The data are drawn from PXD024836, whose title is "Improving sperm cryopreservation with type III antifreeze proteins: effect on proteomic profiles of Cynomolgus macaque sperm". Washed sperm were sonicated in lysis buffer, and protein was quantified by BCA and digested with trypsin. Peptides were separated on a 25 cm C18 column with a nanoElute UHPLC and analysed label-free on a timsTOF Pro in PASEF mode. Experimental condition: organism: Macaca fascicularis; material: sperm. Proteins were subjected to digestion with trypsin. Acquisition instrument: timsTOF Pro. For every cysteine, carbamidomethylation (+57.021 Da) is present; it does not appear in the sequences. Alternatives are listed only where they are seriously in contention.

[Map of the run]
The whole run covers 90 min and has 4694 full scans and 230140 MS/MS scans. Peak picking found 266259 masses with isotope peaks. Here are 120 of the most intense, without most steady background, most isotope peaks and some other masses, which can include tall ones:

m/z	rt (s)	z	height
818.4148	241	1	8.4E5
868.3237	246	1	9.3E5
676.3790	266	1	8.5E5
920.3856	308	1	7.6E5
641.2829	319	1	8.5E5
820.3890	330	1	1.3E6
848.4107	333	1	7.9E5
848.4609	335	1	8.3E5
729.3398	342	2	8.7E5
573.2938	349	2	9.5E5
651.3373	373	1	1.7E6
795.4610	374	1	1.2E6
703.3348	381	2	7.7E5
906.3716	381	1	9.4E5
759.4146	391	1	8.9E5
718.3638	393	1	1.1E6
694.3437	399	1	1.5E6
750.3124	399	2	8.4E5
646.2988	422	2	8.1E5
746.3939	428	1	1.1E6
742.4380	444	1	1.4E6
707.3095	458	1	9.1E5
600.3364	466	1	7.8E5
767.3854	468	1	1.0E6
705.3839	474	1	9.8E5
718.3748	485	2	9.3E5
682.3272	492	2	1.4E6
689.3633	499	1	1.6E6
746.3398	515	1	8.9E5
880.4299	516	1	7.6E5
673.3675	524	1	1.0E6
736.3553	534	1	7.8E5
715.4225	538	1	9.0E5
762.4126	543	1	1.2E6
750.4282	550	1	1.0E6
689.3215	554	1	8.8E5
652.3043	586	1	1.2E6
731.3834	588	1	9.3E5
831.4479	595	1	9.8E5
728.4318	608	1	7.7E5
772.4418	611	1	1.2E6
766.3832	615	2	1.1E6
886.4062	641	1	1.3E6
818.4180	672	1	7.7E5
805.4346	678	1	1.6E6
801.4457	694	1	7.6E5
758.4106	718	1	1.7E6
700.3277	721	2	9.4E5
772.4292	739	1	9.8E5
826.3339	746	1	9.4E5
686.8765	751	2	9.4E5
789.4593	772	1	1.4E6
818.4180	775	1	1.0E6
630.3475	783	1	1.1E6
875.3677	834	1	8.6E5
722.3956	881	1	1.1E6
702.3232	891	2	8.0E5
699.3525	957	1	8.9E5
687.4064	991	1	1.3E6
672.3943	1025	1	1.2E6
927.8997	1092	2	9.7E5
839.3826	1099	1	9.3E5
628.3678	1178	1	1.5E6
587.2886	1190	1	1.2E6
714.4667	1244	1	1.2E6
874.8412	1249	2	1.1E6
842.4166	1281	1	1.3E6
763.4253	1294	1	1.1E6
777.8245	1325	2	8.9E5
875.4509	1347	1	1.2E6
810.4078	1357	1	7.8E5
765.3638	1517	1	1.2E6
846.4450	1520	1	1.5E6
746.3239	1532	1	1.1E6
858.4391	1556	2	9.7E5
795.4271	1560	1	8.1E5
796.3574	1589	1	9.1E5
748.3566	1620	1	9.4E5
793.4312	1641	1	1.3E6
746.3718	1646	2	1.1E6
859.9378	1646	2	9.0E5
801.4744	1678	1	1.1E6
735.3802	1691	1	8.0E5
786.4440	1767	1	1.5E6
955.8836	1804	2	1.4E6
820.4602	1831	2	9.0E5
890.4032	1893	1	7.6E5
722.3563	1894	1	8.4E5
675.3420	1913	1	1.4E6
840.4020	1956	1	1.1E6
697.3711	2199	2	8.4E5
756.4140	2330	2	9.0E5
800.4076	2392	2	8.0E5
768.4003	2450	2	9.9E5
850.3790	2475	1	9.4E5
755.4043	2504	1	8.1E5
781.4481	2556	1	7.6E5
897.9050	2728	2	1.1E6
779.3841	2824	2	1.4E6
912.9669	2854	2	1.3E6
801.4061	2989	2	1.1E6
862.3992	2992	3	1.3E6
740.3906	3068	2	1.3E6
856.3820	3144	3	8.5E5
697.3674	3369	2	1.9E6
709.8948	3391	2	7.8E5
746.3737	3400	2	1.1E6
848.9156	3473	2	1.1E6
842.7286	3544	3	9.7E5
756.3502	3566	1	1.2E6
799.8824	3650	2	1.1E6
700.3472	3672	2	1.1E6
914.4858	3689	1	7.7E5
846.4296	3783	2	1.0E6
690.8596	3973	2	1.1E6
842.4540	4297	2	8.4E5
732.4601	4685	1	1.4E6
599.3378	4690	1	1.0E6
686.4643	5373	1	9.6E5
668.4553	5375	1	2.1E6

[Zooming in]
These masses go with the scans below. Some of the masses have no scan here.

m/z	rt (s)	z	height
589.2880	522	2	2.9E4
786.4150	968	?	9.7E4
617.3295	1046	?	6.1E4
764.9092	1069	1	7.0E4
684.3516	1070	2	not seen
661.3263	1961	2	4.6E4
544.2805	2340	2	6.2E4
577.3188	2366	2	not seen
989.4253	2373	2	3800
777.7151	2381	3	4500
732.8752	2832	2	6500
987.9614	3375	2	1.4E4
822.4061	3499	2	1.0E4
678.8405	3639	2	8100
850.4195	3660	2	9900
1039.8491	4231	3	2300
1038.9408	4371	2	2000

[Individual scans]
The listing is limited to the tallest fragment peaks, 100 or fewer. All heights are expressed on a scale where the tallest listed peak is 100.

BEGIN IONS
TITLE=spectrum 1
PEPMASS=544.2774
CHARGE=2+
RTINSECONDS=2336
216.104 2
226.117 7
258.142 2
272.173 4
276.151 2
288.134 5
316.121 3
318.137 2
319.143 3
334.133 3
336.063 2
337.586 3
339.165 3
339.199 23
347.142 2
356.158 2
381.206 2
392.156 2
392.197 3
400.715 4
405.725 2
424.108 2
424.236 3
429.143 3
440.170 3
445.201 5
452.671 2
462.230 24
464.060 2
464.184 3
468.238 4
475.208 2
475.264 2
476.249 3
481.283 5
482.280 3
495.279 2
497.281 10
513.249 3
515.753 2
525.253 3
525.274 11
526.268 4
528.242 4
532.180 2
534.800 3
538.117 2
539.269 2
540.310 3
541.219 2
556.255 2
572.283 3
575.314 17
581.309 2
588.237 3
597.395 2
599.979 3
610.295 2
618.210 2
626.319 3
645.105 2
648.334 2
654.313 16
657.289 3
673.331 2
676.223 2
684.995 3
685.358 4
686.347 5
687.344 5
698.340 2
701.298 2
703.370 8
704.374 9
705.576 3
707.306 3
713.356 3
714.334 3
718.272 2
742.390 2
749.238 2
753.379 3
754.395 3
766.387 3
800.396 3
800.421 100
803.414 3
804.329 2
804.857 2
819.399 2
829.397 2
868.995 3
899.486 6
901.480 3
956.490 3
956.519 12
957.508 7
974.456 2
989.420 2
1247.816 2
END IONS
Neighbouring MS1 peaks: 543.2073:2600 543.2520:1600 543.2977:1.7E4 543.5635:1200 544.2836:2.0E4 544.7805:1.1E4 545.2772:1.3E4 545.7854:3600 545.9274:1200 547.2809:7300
Best match: MGVPQIWEK
Confidence: 99%
Explained peaks: 226.117: PQ internal; 258.142: y(2)-H2O; 276.151: y(2); 288.134: b(3); 339.199: PQI internal; 392.197: y(6)-NH3 2+; 400.715: y(6) 2+; 445.201: y(3)-NH3; 462.230: y(3); 513.249: b(5); 525.274: PQIW internal; 575.314: y(4); 626.319: b(6); 654.313: PQIWE internal; 685.358: y(5)-H2O; 686.347: y(5)-NH3; 703.370: y(5); 800.421: y(6); 899.486: y(7); 956.519: y(8)

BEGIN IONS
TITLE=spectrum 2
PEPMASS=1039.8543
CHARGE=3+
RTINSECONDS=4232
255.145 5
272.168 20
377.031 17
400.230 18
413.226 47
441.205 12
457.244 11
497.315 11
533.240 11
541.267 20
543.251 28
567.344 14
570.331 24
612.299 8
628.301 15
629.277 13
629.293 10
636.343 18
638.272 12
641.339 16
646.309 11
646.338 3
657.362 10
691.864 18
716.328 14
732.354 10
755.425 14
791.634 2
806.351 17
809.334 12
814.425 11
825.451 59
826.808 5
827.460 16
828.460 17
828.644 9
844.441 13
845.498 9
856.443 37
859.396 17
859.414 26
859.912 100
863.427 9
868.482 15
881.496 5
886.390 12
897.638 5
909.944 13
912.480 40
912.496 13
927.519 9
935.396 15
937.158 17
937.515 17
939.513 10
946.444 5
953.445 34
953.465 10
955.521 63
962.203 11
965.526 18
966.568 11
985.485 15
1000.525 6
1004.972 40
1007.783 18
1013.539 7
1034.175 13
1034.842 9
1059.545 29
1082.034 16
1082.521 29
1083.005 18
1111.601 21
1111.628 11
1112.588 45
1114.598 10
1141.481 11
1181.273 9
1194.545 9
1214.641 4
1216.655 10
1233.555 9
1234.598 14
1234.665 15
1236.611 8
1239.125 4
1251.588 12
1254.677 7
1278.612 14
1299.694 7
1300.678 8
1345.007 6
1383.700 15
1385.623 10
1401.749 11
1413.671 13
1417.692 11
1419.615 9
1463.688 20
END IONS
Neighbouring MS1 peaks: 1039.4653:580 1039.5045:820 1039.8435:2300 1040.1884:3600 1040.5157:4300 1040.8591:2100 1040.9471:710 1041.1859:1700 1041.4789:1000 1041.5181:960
Best match: ISVMQSPLVGVTSTPGTGQSMFSPASIGQPR
Confidence: 99%
Explained peaks: 255.145: y(2)-NH3; 272.168: y(2); 400.230: y(3); 413.226: y(8) 2+; 441.205: PGTGQ internal; 457.244: y(4); 541.267: b(5)-H2O; 567.344: PLVGVT internal; 570.331: y(5); 628.301: b(6)-H2O; 629.293: b(6)-NH3; 646.309: b(6); 657.362: y(6); 825.451: y(8); 828.460: a(8); 856.443: b(8); 859.414: y(17) 2+; 909.944: y(18) 2+; 912.496: y(9); 937.515: b(9)-H2O; 953.465: y(19) 2+; 955.521: b(9); 1034.175: p-NH3 3+; 1059.545: y(10); 1082.034: y(22) 2+; 1111.628: b(11); 1236.611: y(25) 2+; 1299.694: b(13); 1383.700: b(14)-NH3

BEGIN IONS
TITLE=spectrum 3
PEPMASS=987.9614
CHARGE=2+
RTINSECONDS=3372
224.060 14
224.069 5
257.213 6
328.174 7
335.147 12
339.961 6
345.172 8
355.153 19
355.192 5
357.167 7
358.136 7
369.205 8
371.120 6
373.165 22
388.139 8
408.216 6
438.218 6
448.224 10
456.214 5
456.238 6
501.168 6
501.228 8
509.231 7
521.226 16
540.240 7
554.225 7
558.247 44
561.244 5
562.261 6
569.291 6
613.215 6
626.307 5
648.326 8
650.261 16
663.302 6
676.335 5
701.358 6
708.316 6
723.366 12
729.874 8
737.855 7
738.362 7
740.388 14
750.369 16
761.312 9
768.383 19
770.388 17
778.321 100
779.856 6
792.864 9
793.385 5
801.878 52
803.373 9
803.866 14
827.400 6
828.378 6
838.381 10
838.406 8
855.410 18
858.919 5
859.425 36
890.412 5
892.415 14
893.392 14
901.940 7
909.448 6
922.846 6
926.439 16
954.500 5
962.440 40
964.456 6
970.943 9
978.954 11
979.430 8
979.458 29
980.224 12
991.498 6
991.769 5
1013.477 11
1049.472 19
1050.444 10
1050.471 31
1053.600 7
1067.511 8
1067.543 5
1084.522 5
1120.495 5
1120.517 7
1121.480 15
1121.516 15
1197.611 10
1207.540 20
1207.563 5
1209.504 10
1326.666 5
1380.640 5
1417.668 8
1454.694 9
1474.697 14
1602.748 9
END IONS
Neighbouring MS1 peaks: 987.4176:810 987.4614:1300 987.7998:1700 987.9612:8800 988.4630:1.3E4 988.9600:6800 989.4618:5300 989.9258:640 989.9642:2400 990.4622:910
Best match: DGSIQGPLSASAIQEWCR
Confidence: 99%
Explained peaks: 335.147: y(2); 345.172: a(4); 355.153: b(4)-H2O; 355.192: GPLS internal; 373.165: b(4); 456.238: PLSAS internal; 501.228: b(5); 521.226: y(3); 540.240: b(6)-H2O; 558.247: b(6); 650.261: y(4); 737.855: y(13) 2+; 738.362: y(13) 2+ 13C; 740.388: a(8); 750.369: b(8)-H2O; 761.312: y(5)-NH3; 768.383: b(8); 778.321: y(5); 792.864: y(14)-H2O 2+; 793.385: y(14)-NH3 2+; 801.878: y(14) 2+; 838.381: b(9)-NH3; 855.410: b(9); 901.940: y(16) 2+; 926.439: b(10); 962.440: y(7); 978.954: p-H2O 2+; 979.458: p-NH3 2+; 1013.477: b(11); 1049.472: y(8); 1067.511: b(12)-NH3; 1084.522: b(12); 1120.517: y(9); 1197.611: b(13); 1207.563: y(10); 1417.668: y(12); 1454.694: b(15); 1474.697: y(13); 1602.748: y(14)

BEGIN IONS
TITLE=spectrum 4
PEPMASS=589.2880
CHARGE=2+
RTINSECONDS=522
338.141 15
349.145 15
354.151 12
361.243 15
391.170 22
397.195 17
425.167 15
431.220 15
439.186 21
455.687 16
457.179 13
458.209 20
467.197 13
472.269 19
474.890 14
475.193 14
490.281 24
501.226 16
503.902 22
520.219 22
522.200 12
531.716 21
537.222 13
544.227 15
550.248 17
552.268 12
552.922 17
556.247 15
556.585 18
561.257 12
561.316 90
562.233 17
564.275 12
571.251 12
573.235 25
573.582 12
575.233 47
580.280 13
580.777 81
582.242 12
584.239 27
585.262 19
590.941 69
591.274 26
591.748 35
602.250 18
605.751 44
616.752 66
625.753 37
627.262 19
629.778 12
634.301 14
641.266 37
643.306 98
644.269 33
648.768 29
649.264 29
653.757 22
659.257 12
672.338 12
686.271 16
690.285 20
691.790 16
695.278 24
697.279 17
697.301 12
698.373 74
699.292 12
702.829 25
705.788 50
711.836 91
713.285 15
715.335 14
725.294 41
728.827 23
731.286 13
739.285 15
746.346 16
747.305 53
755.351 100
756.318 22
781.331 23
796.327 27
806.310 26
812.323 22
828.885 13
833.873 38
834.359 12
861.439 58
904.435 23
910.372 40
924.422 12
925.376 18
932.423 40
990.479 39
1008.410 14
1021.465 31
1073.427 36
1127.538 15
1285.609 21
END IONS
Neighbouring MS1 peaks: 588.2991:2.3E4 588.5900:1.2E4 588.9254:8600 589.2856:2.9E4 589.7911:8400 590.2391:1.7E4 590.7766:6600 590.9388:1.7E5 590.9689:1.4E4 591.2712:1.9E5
Best match: RPSSMLMEAR
Confidence: 40%
Explained peaks: 458.209: b(8)-NH3 2+; 580.280: p-H2O 2+; 580.777: p-NH3 2+; 672.338: b(6); 904.435: a(8); 924.422: y(8); 932.423: b(8); 1021.465: y(9)

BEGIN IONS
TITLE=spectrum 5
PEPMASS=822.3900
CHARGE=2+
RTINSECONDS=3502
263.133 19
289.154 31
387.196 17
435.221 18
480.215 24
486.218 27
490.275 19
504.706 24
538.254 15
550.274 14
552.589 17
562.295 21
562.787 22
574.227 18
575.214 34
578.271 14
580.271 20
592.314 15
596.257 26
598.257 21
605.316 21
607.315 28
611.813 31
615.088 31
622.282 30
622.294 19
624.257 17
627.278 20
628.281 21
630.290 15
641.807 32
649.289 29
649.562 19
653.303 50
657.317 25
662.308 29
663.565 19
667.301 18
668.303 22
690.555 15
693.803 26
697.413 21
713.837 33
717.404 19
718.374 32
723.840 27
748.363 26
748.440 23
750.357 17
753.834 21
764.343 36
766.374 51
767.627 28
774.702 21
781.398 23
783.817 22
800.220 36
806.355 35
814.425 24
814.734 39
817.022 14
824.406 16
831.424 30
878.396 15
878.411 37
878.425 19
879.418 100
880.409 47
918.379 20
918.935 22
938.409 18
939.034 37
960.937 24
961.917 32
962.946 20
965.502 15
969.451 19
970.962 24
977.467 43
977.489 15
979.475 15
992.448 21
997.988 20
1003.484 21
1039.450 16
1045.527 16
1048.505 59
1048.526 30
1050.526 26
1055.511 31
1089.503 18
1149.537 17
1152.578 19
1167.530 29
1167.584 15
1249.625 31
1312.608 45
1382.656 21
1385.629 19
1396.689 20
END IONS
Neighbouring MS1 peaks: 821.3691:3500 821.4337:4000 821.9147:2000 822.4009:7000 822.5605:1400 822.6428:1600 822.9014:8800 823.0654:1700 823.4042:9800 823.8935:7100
Best match: TVMYTAVGSEWRPF
Confidence: 75%
Explained peaks: 263.133: y(2); 578.271: b(5)-H2O; 605.316: y(4); 649.289: b(6)-H2O; 667.301: b(6); 713.837: y(12)-NH3 2+; 748.363: b(7)-H2O; 766.374: b(7); 878.411: y(7); 977.489: y(8); 1039.450: b(10); 1048.526: y(9); 1312.608: y(11)

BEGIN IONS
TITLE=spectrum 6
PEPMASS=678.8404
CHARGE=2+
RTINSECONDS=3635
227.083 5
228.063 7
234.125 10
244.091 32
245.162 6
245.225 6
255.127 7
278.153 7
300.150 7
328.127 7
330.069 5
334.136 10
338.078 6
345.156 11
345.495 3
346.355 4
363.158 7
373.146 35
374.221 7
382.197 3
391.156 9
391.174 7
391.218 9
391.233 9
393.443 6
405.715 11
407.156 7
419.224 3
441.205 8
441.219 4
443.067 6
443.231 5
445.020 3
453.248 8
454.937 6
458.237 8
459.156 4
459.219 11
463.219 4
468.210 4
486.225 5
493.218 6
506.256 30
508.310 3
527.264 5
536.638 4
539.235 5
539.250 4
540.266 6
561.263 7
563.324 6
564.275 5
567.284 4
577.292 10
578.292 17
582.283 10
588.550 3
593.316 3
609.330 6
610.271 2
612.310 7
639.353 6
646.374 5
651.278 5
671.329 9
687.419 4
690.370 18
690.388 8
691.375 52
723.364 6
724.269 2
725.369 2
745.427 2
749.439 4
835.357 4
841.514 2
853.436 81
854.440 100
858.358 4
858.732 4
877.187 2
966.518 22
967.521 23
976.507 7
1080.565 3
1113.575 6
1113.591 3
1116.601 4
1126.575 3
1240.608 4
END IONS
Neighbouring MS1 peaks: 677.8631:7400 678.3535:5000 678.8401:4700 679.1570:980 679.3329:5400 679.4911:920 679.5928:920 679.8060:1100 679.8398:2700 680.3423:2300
Best match: ENFIYLADFPK
Confidence: 99%
Explained peaks: 244.091: b(2); 300.150: LAD internal; 334.136: ADF internal; 363.158: a(3); 373.146: b(3)-H2O; 391.156: b(3); 391.233: y(3); 486.225: b(4)-H2O; 506.256: y(4); 577.292: y(5); 690.370: y(6); 853.436: y(7); 966.518: y(8); 967.521: y(8) 13C; 1113.591: y(9)

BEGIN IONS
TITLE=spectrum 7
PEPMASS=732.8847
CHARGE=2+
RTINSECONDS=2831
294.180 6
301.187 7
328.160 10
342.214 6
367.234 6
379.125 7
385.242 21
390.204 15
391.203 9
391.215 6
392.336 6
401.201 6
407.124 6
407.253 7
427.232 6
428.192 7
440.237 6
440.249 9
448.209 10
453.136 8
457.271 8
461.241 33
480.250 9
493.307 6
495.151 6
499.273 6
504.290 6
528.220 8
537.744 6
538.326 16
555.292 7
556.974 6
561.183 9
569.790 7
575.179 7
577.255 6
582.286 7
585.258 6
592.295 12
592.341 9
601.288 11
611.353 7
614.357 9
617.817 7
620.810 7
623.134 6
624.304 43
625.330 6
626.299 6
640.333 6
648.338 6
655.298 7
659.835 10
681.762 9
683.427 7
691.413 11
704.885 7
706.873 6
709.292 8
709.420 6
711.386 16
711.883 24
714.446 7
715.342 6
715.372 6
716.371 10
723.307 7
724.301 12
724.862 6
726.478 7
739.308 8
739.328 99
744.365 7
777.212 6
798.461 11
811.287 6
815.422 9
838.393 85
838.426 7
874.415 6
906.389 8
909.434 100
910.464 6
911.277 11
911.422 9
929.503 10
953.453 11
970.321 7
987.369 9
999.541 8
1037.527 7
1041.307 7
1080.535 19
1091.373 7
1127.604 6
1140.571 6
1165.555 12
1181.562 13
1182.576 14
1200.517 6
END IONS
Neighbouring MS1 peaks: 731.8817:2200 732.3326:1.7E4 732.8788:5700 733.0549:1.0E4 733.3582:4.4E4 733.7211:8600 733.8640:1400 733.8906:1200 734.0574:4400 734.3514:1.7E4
Best match: GIITK[Carbamyl]AVDYATNR
Confidence: 90%
Explained peaks: 367.234: b(4)-H2O; 385.242: b(4); 390.204: y(3); 457.271: ITK[Carbamyl]A internal; 461.241: y(4); 538.326: b(5)-H2O; 582.286: y(10)-H2O 2+; 624.304: y(5); 709.420: b(7)-NH3; 739.328: y(6); 838.393: y(7); 909.434: y(8); 1080.535: y(9)

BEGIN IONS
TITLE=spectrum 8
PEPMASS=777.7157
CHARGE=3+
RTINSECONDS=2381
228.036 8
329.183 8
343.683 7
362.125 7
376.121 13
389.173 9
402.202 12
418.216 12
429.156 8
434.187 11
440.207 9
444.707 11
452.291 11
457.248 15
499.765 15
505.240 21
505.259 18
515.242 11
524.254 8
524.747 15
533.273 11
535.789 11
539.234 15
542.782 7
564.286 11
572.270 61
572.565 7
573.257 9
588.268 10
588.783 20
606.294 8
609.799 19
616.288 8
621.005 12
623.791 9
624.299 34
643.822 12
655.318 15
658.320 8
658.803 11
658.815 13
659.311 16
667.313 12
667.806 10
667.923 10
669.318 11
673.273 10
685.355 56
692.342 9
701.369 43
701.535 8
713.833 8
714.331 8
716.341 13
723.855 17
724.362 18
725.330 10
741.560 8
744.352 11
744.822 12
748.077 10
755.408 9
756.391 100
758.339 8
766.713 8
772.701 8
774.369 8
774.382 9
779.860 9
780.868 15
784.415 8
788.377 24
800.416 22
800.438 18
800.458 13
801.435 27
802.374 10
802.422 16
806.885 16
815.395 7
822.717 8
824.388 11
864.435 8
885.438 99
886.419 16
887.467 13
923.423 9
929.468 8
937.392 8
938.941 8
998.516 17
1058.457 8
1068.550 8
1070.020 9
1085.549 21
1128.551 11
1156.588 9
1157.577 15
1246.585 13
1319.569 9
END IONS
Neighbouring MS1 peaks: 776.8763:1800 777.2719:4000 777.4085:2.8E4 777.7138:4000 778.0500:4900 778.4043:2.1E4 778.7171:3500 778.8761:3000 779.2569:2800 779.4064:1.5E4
Best match: SNFRPVVSCQASLEALDNPAR
Confidence: 99%
Explained peaks: 418.216: NFR internal; 440.207: LDNP internal; 457.248: y(4); 499.765: y(9) 2+; 505.240: b(4); 515.242: b(9)-H2O 2+; 524.254: b(9) 2+; 572.270: y(5); 623.791: b(11) 2+; 658.320: b(12)-H2O 2+; 658.803: b(12)-NH3 2+; 667.313: b(12) 2+; 685.355: y(6); 701.369: b(6); 713.833: y(13)-H2O 2+; 714.331: y(13)-NH3 2+; 723.855: b(13) 2+; 724.362: b(13) 2+ 13C; 756.391: y(7); 779.860: b(14)-NH3 2+; 788.377: b(14) 2+; 800.438: b(7); 806.885: y(15)-H2O 2+; 885.438: y(8); 887.467: b(8); 998.516: y(9); 1070.020: b(20)-H2O 2+; 1085.549: y(10); 1156.588: y(11); 1246.585: b(11)

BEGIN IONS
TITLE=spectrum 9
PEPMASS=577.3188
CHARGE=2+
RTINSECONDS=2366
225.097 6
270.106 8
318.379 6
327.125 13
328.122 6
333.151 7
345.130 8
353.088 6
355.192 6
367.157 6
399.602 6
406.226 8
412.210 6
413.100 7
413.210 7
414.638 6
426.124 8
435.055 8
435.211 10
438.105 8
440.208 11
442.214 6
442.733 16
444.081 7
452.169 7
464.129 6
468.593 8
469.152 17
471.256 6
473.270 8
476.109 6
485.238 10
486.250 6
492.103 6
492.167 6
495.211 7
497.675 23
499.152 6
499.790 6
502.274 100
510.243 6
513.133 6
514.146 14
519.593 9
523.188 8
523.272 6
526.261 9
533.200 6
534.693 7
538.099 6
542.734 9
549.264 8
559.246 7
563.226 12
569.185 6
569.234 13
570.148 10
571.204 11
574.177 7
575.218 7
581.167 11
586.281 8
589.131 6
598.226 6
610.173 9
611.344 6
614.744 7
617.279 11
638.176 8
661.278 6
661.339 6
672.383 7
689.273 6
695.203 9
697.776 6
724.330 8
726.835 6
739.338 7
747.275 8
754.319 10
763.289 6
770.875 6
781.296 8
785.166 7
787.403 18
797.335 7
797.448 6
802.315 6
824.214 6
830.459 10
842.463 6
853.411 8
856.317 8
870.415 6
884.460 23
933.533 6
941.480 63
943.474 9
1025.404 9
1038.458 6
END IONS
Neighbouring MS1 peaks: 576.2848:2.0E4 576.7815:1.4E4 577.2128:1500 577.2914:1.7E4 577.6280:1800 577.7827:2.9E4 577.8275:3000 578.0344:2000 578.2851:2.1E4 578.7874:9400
Best match: LVGPDGIPVMR
Confidence: 99%
Explained peaks: 270.106: GPD internal; 327.125: GPDG internal; 442.733: y(8) 2+; 502.274: y(4); 672.383: y(6); 787.403: y(7); 830.459: b(9)-H2O; 884.460: y(8); 941.480: y(9)

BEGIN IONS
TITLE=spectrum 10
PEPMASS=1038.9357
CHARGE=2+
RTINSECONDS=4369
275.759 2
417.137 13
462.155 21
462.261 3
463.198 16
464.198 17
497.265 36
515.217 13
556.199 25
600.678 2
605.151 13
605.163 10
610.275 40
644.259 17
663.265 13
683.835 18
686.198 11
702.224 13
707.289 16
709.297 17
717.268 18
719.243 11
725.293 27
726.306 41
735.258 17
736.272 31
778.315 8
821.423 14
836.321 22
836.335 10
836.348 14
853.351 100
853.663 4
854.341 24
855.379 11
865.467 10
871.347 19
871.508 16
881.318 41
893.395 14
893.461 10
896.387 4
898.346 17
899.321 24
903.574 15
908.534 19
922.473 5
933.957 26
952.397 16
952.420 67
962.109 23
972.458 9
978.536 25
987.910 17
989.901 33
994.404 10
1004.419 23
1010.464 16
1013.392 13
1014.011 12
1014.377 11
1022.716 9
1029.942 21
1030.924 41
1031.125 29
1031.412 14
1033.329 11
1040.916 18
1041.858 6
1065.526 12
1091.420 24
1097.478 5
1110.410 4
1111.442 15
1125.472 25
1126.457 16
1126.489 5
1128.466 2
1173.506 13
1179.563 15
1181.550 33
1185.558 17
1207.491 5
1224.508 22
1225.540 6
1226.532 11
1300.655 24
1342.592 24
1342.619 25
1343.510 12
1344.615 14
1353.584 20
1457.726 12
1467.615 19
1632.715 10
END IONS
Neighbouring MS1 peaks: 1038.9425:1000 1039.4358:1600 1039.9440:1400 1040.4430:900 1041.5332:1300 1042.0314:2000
Best match: NSMECIYNLVQDFQCR
Confidence: 90%
Explained peaks: 605.163: b(5)-NH3; 610.275: y(4); 707.289: y(5)-H2O; 717.268: b(6)-H2O; 725.293: y(5); 836.335: y(6)-NH3; 853.351: y(6); 881.318: b(7)-NH3; 898.346: b(7); 952.420: y(7); 1029.942: p-H2O 2+; 1065.526: y(8); 1097.478: a(9); 1125.472: b(9); 1179.563: y(9); 1207.491: b(10)-NH3; 1342.619: y(10); 1467.615: b(12)

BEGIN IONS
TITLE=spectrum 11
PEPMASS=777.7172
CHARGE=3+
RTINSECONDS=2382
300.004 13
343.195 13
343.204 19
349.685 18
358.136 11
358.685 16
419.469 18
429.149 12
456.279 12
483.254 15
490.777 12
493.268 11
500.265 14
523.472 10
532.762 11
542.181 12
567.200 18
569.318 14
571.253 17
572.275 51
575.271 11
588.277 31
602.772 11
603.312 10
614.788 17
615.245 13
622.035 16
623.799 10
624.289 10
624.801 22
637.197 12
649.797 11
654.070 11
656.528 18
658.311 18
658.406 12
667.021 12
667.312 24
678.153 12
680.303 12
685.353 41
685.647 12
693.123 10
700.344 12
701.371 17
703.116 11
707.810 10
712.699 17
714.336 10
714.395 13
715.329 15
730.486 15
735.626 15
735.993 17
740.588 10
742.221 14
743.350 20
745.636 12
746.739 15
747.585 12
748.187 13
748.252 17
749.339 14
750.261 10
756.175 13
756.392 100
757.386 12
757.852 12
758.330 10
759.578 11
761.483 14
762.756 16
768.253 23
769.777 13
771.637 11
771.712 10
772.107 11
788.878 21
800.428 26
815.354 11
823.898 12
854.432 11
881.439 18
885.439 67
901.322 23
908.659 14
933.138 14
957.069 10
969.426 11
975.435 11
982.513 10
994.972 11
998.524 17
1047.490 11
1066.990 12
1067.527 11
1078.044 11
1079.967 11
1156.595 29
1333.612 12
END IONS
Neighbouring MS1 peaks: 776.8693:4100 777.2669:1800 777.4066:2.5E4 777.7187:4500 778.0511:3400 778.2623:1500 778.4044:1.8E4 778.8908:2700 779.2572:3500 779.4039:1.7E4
The same precursor as scan 8 and at about the same time. The peaks in common include that scan's b(11) 2+, b(12) 2+, y(5), y(6), y(7), y(8), y(9) and y(11).
Best match: SNFRPVVSCQASLEALDNPAR
Confidence: 99%
Explained peaks: 343.204: y(3); 572.275: y(5); 588.277: b(10) 2+; 614.788: b(11)-H2O 2+; 623.799: b(11) 2+; 658.311: b(12)-H2O 2+; 667.312: b(12) 2+; 685.353: y(6); 701.371: b(6); 714.336: y(13)-NH3 2+; 715.329: b(13)-NH3 2+; 756.392: y(7); 757.852: y(14)-NH3 2+; 771.712: p-H2O 3+; 800.428: b(7); 823.898: b(15) 2+; 885.439: y(8); 994.972: b(18) 2+; 998.524: y(9); 1047.490: b(9); 1067.527: y(10)-H2O; 1156.595: y(11); 1333.612: b(12)

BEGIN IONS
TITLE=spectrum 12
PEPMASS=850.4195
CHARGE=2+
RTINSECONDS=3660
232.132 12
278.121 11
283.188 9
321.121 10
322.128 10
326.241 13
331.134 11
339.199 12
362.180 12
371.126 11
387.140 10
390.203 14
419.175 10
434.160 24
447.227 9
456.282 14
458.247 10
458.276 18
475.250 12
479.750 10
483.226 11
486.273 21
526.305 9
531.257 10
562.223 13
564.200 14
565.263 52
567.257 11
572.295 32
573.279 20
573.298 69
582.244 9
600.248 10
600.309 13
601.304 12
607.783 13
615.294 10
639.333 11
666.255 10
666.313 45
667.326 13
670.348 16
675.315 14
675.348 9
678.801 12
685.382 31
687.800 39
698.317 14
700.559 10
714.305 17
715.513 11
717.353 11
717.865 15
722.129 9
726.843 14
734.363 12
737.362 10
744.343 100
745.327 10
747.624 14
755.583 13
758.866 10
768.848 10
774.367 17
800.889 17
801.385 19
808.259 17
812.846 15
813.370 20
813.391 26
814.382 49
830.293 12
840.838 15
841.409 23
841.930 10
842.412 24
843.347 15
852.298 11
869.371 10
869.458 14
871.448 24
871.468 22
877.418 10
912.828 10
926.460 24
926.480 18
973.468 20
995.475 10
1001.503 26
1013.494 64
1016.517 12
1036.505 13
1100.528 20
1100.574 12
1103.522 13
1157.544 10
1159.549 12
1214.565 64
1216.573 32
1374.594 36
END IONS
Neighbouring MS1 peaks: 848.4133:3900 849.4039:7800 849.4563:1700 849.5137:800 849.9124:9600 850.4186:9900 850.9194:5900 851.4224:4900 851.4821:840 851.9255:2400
Best match: VLLCGGSSLFTGFEGR
Confidence: 99%
Explained peaks: 326.241: b(3); 458.276: a(4); 486.273: b(4); 565.263: y(5); 600.309: b(6); 607.783: y(12) 2+; 666.313: y(6); 678.801: y(13)-H2O 2+; 687.800: y(13) 2+; 744.343: y(14) 2+; 774.367: b(8); 800.889: y(15) 2+; 801.385: y(15) 2+ 13C; 813.391: y(7); 841.409: p-H2O 2+; 869.458: b(9)-H2O; 926.460: y(8); 995.475: y(9)-H2O; 1013.494: y(9); 1016.517: b(10)-H2O; 1100.528: y(10); 1157.544: y(11); 1214.565: y(12); 1374.594: y(13)

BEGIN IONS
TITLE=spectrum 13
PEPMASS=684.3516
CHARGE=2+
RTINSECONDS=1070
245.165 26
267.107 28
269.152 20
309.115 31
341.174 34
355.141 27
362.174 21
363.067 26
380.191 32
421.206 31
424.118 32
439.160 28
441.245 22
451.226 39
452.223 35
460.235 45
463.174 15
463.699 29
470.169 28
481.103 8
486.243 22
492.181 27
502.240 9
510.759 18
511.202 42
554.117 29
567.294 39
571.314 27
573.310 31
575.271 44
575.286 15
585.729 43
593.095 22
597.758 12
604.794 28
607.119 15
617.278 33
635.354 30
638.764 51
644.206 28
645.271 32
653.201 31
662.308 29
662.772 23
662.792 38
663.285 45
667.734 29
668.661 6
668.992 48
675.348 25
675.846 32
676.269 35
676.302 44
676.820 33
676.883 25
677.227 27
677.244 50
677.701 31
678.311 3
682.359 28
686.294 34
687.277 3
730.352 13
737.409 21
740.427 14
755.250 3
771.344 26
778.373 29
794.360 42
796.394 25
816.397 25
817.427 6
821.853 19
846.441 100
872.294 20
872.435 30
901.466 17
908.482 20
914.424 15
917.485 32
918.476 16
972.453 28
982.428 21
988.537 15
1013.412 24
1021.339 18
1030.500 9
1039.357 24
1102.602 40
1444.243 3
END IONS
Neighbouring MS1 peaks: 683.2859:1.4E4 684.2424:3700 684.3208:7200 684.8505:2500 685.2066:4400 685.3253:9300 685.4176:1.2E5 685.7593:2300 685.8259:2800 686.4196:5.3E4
Best match: EHIAASVSIPSEK
Confidence: 90%
Explained peaks: 267.107: b(2); 362.174: b(3)-H2O; 380.191: b(3); 451.226: b(4); 460.235: y(4); 486.243: y(10)-NH3 2+; 573.310: y(5); 675.348: p-H2O 2+; 675.846: p-NH3 2+; 846.441: y(8); 908.482: b(9); 917.485: y(9); 988.537: y(10)

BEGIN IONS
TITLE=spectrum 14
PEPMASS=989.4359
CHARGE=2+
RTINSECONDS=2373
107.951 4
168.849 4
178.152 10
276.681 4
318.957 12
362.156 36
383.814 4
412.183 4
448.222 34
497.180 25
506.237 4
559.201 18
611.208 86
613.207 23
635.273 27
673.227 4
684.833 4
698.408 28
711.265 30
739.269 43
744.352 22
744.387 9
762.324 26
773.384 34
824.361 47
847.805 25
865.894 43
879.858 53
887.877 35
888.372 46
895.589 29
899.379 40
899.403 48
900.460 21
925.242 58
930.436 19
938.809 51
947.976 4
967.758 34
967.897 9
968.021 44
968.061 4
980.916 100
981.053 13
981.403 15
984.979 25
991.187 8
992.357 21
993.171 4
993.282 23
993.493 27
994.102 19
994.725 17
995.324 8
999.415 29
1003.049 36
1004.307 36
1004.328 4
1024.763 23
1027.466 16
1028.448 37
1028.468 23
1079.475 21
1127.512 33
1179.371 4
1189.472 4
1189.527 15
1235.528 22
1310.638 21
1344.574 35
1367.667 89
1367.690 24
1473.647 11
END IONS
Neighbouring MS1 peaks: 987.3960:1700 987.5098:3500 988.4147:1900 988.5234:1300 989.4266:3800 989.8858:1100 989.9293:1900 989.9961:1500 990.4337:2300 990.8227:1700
Best match: CSFTDGALVQHQEWDGK
Confidence: 99%
Explained peaks: 611.208: b(5); 739.269: b(7); 865.894: y(15) 2+; 887.877: b(15) 2+; 888.372: b(15) 2+ 13C; 899.403: y(7); 980.916: p-NH3 2+; 1027.466: y(8); 1079.475: b(10); 1310.638: y(11); 1344.574: b(12); 1367.667: y(12); 1473.647: b(13)

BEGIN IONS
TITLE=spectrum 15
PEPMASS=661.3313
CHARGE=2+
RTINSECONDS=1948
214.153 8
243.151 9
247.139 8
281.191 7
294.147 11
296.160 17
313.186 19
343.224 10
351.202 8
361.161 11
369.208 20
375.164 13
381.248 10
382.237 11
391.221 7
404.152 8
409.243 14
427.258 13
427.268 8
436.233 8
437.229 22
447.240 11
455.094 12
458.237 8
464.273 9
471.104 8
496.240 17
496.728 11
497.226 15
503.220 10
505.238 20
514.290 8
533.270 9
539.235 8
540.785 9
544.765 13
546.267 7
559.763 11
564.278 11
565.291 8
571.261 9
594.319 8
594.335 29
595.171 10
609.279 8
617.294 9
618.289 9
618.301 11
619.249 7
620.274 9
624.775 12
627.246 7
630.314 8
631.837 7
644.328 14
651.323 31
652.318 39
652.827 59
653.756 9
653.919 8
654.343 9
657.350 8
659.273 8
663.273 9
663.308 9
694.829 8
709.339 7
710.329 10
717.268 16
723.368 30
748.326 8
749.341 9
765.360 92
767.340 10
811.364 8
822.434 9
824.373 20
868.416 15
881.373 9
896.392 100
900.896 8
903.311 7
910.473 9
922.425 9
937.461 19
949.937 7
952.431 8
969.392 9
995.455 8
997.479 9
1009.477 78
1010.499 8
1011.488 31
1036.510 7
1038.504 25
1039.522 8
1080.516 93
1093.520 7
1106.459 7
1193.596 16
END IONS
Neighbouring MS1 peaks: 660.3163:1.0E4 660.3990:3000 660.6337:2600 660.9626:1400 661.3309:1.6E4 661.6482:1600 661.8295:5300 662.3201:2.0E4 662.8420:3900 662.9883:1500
Best match: QLALMNSQFNR
Confidence: 99%
Explained peaks: 214.153: a(2); 296.160: b(3)-NH3; 313.186: b(3); 409.243: b(4)-NH3; 436.233: y(3); 496.240: y(8)-H2O 2+; 496.728: y(8)-NH3 2+; 505.238: y(8) 2+; 564.278: y(4); 651.323: y(5); 652.318: p-H2O 2+; 652.827: p-NH3 2+; 748.326: y(6)-NH3; 765.360: y(6); 868.416: b(8)-H2O; 896.392: y(7); 1009.477: y(8); 1080.516: y(9); 1193.596: y(10)

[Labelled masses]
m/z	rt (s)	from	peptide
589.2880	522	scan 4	RPSSMLMEAR (only a guess)
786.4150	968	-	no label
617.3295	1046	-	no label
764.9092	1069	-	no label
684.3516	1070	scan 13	EHIAASVSIPSEK
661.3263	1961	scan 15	QLALMNSQFNR
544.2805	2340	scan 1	MGVPQIWEK
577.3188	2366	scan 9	LVGPDGIPVMR
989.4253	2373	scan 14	CSFTDGALVQHQEWDGK
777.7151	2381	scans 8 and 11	SNFRPVVSCQASLEALDNPAR
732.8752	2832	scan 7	GIITK[Carbamyl]AVDYATNR
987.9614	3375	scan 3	DGSIQGPLSASAIQEWCR
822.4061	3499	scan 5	TVMYTAVGSEWRPF (uncertain)
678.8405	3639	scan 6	ENFIYLADFPK
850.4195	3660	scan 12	VLLCGGSSLFTGFEGR
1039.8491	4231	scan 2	ISVMQSPLVGVTSTPGTGQSMFSPASIGQPR
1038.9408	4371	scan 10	NSMECIYNLVQDFQCR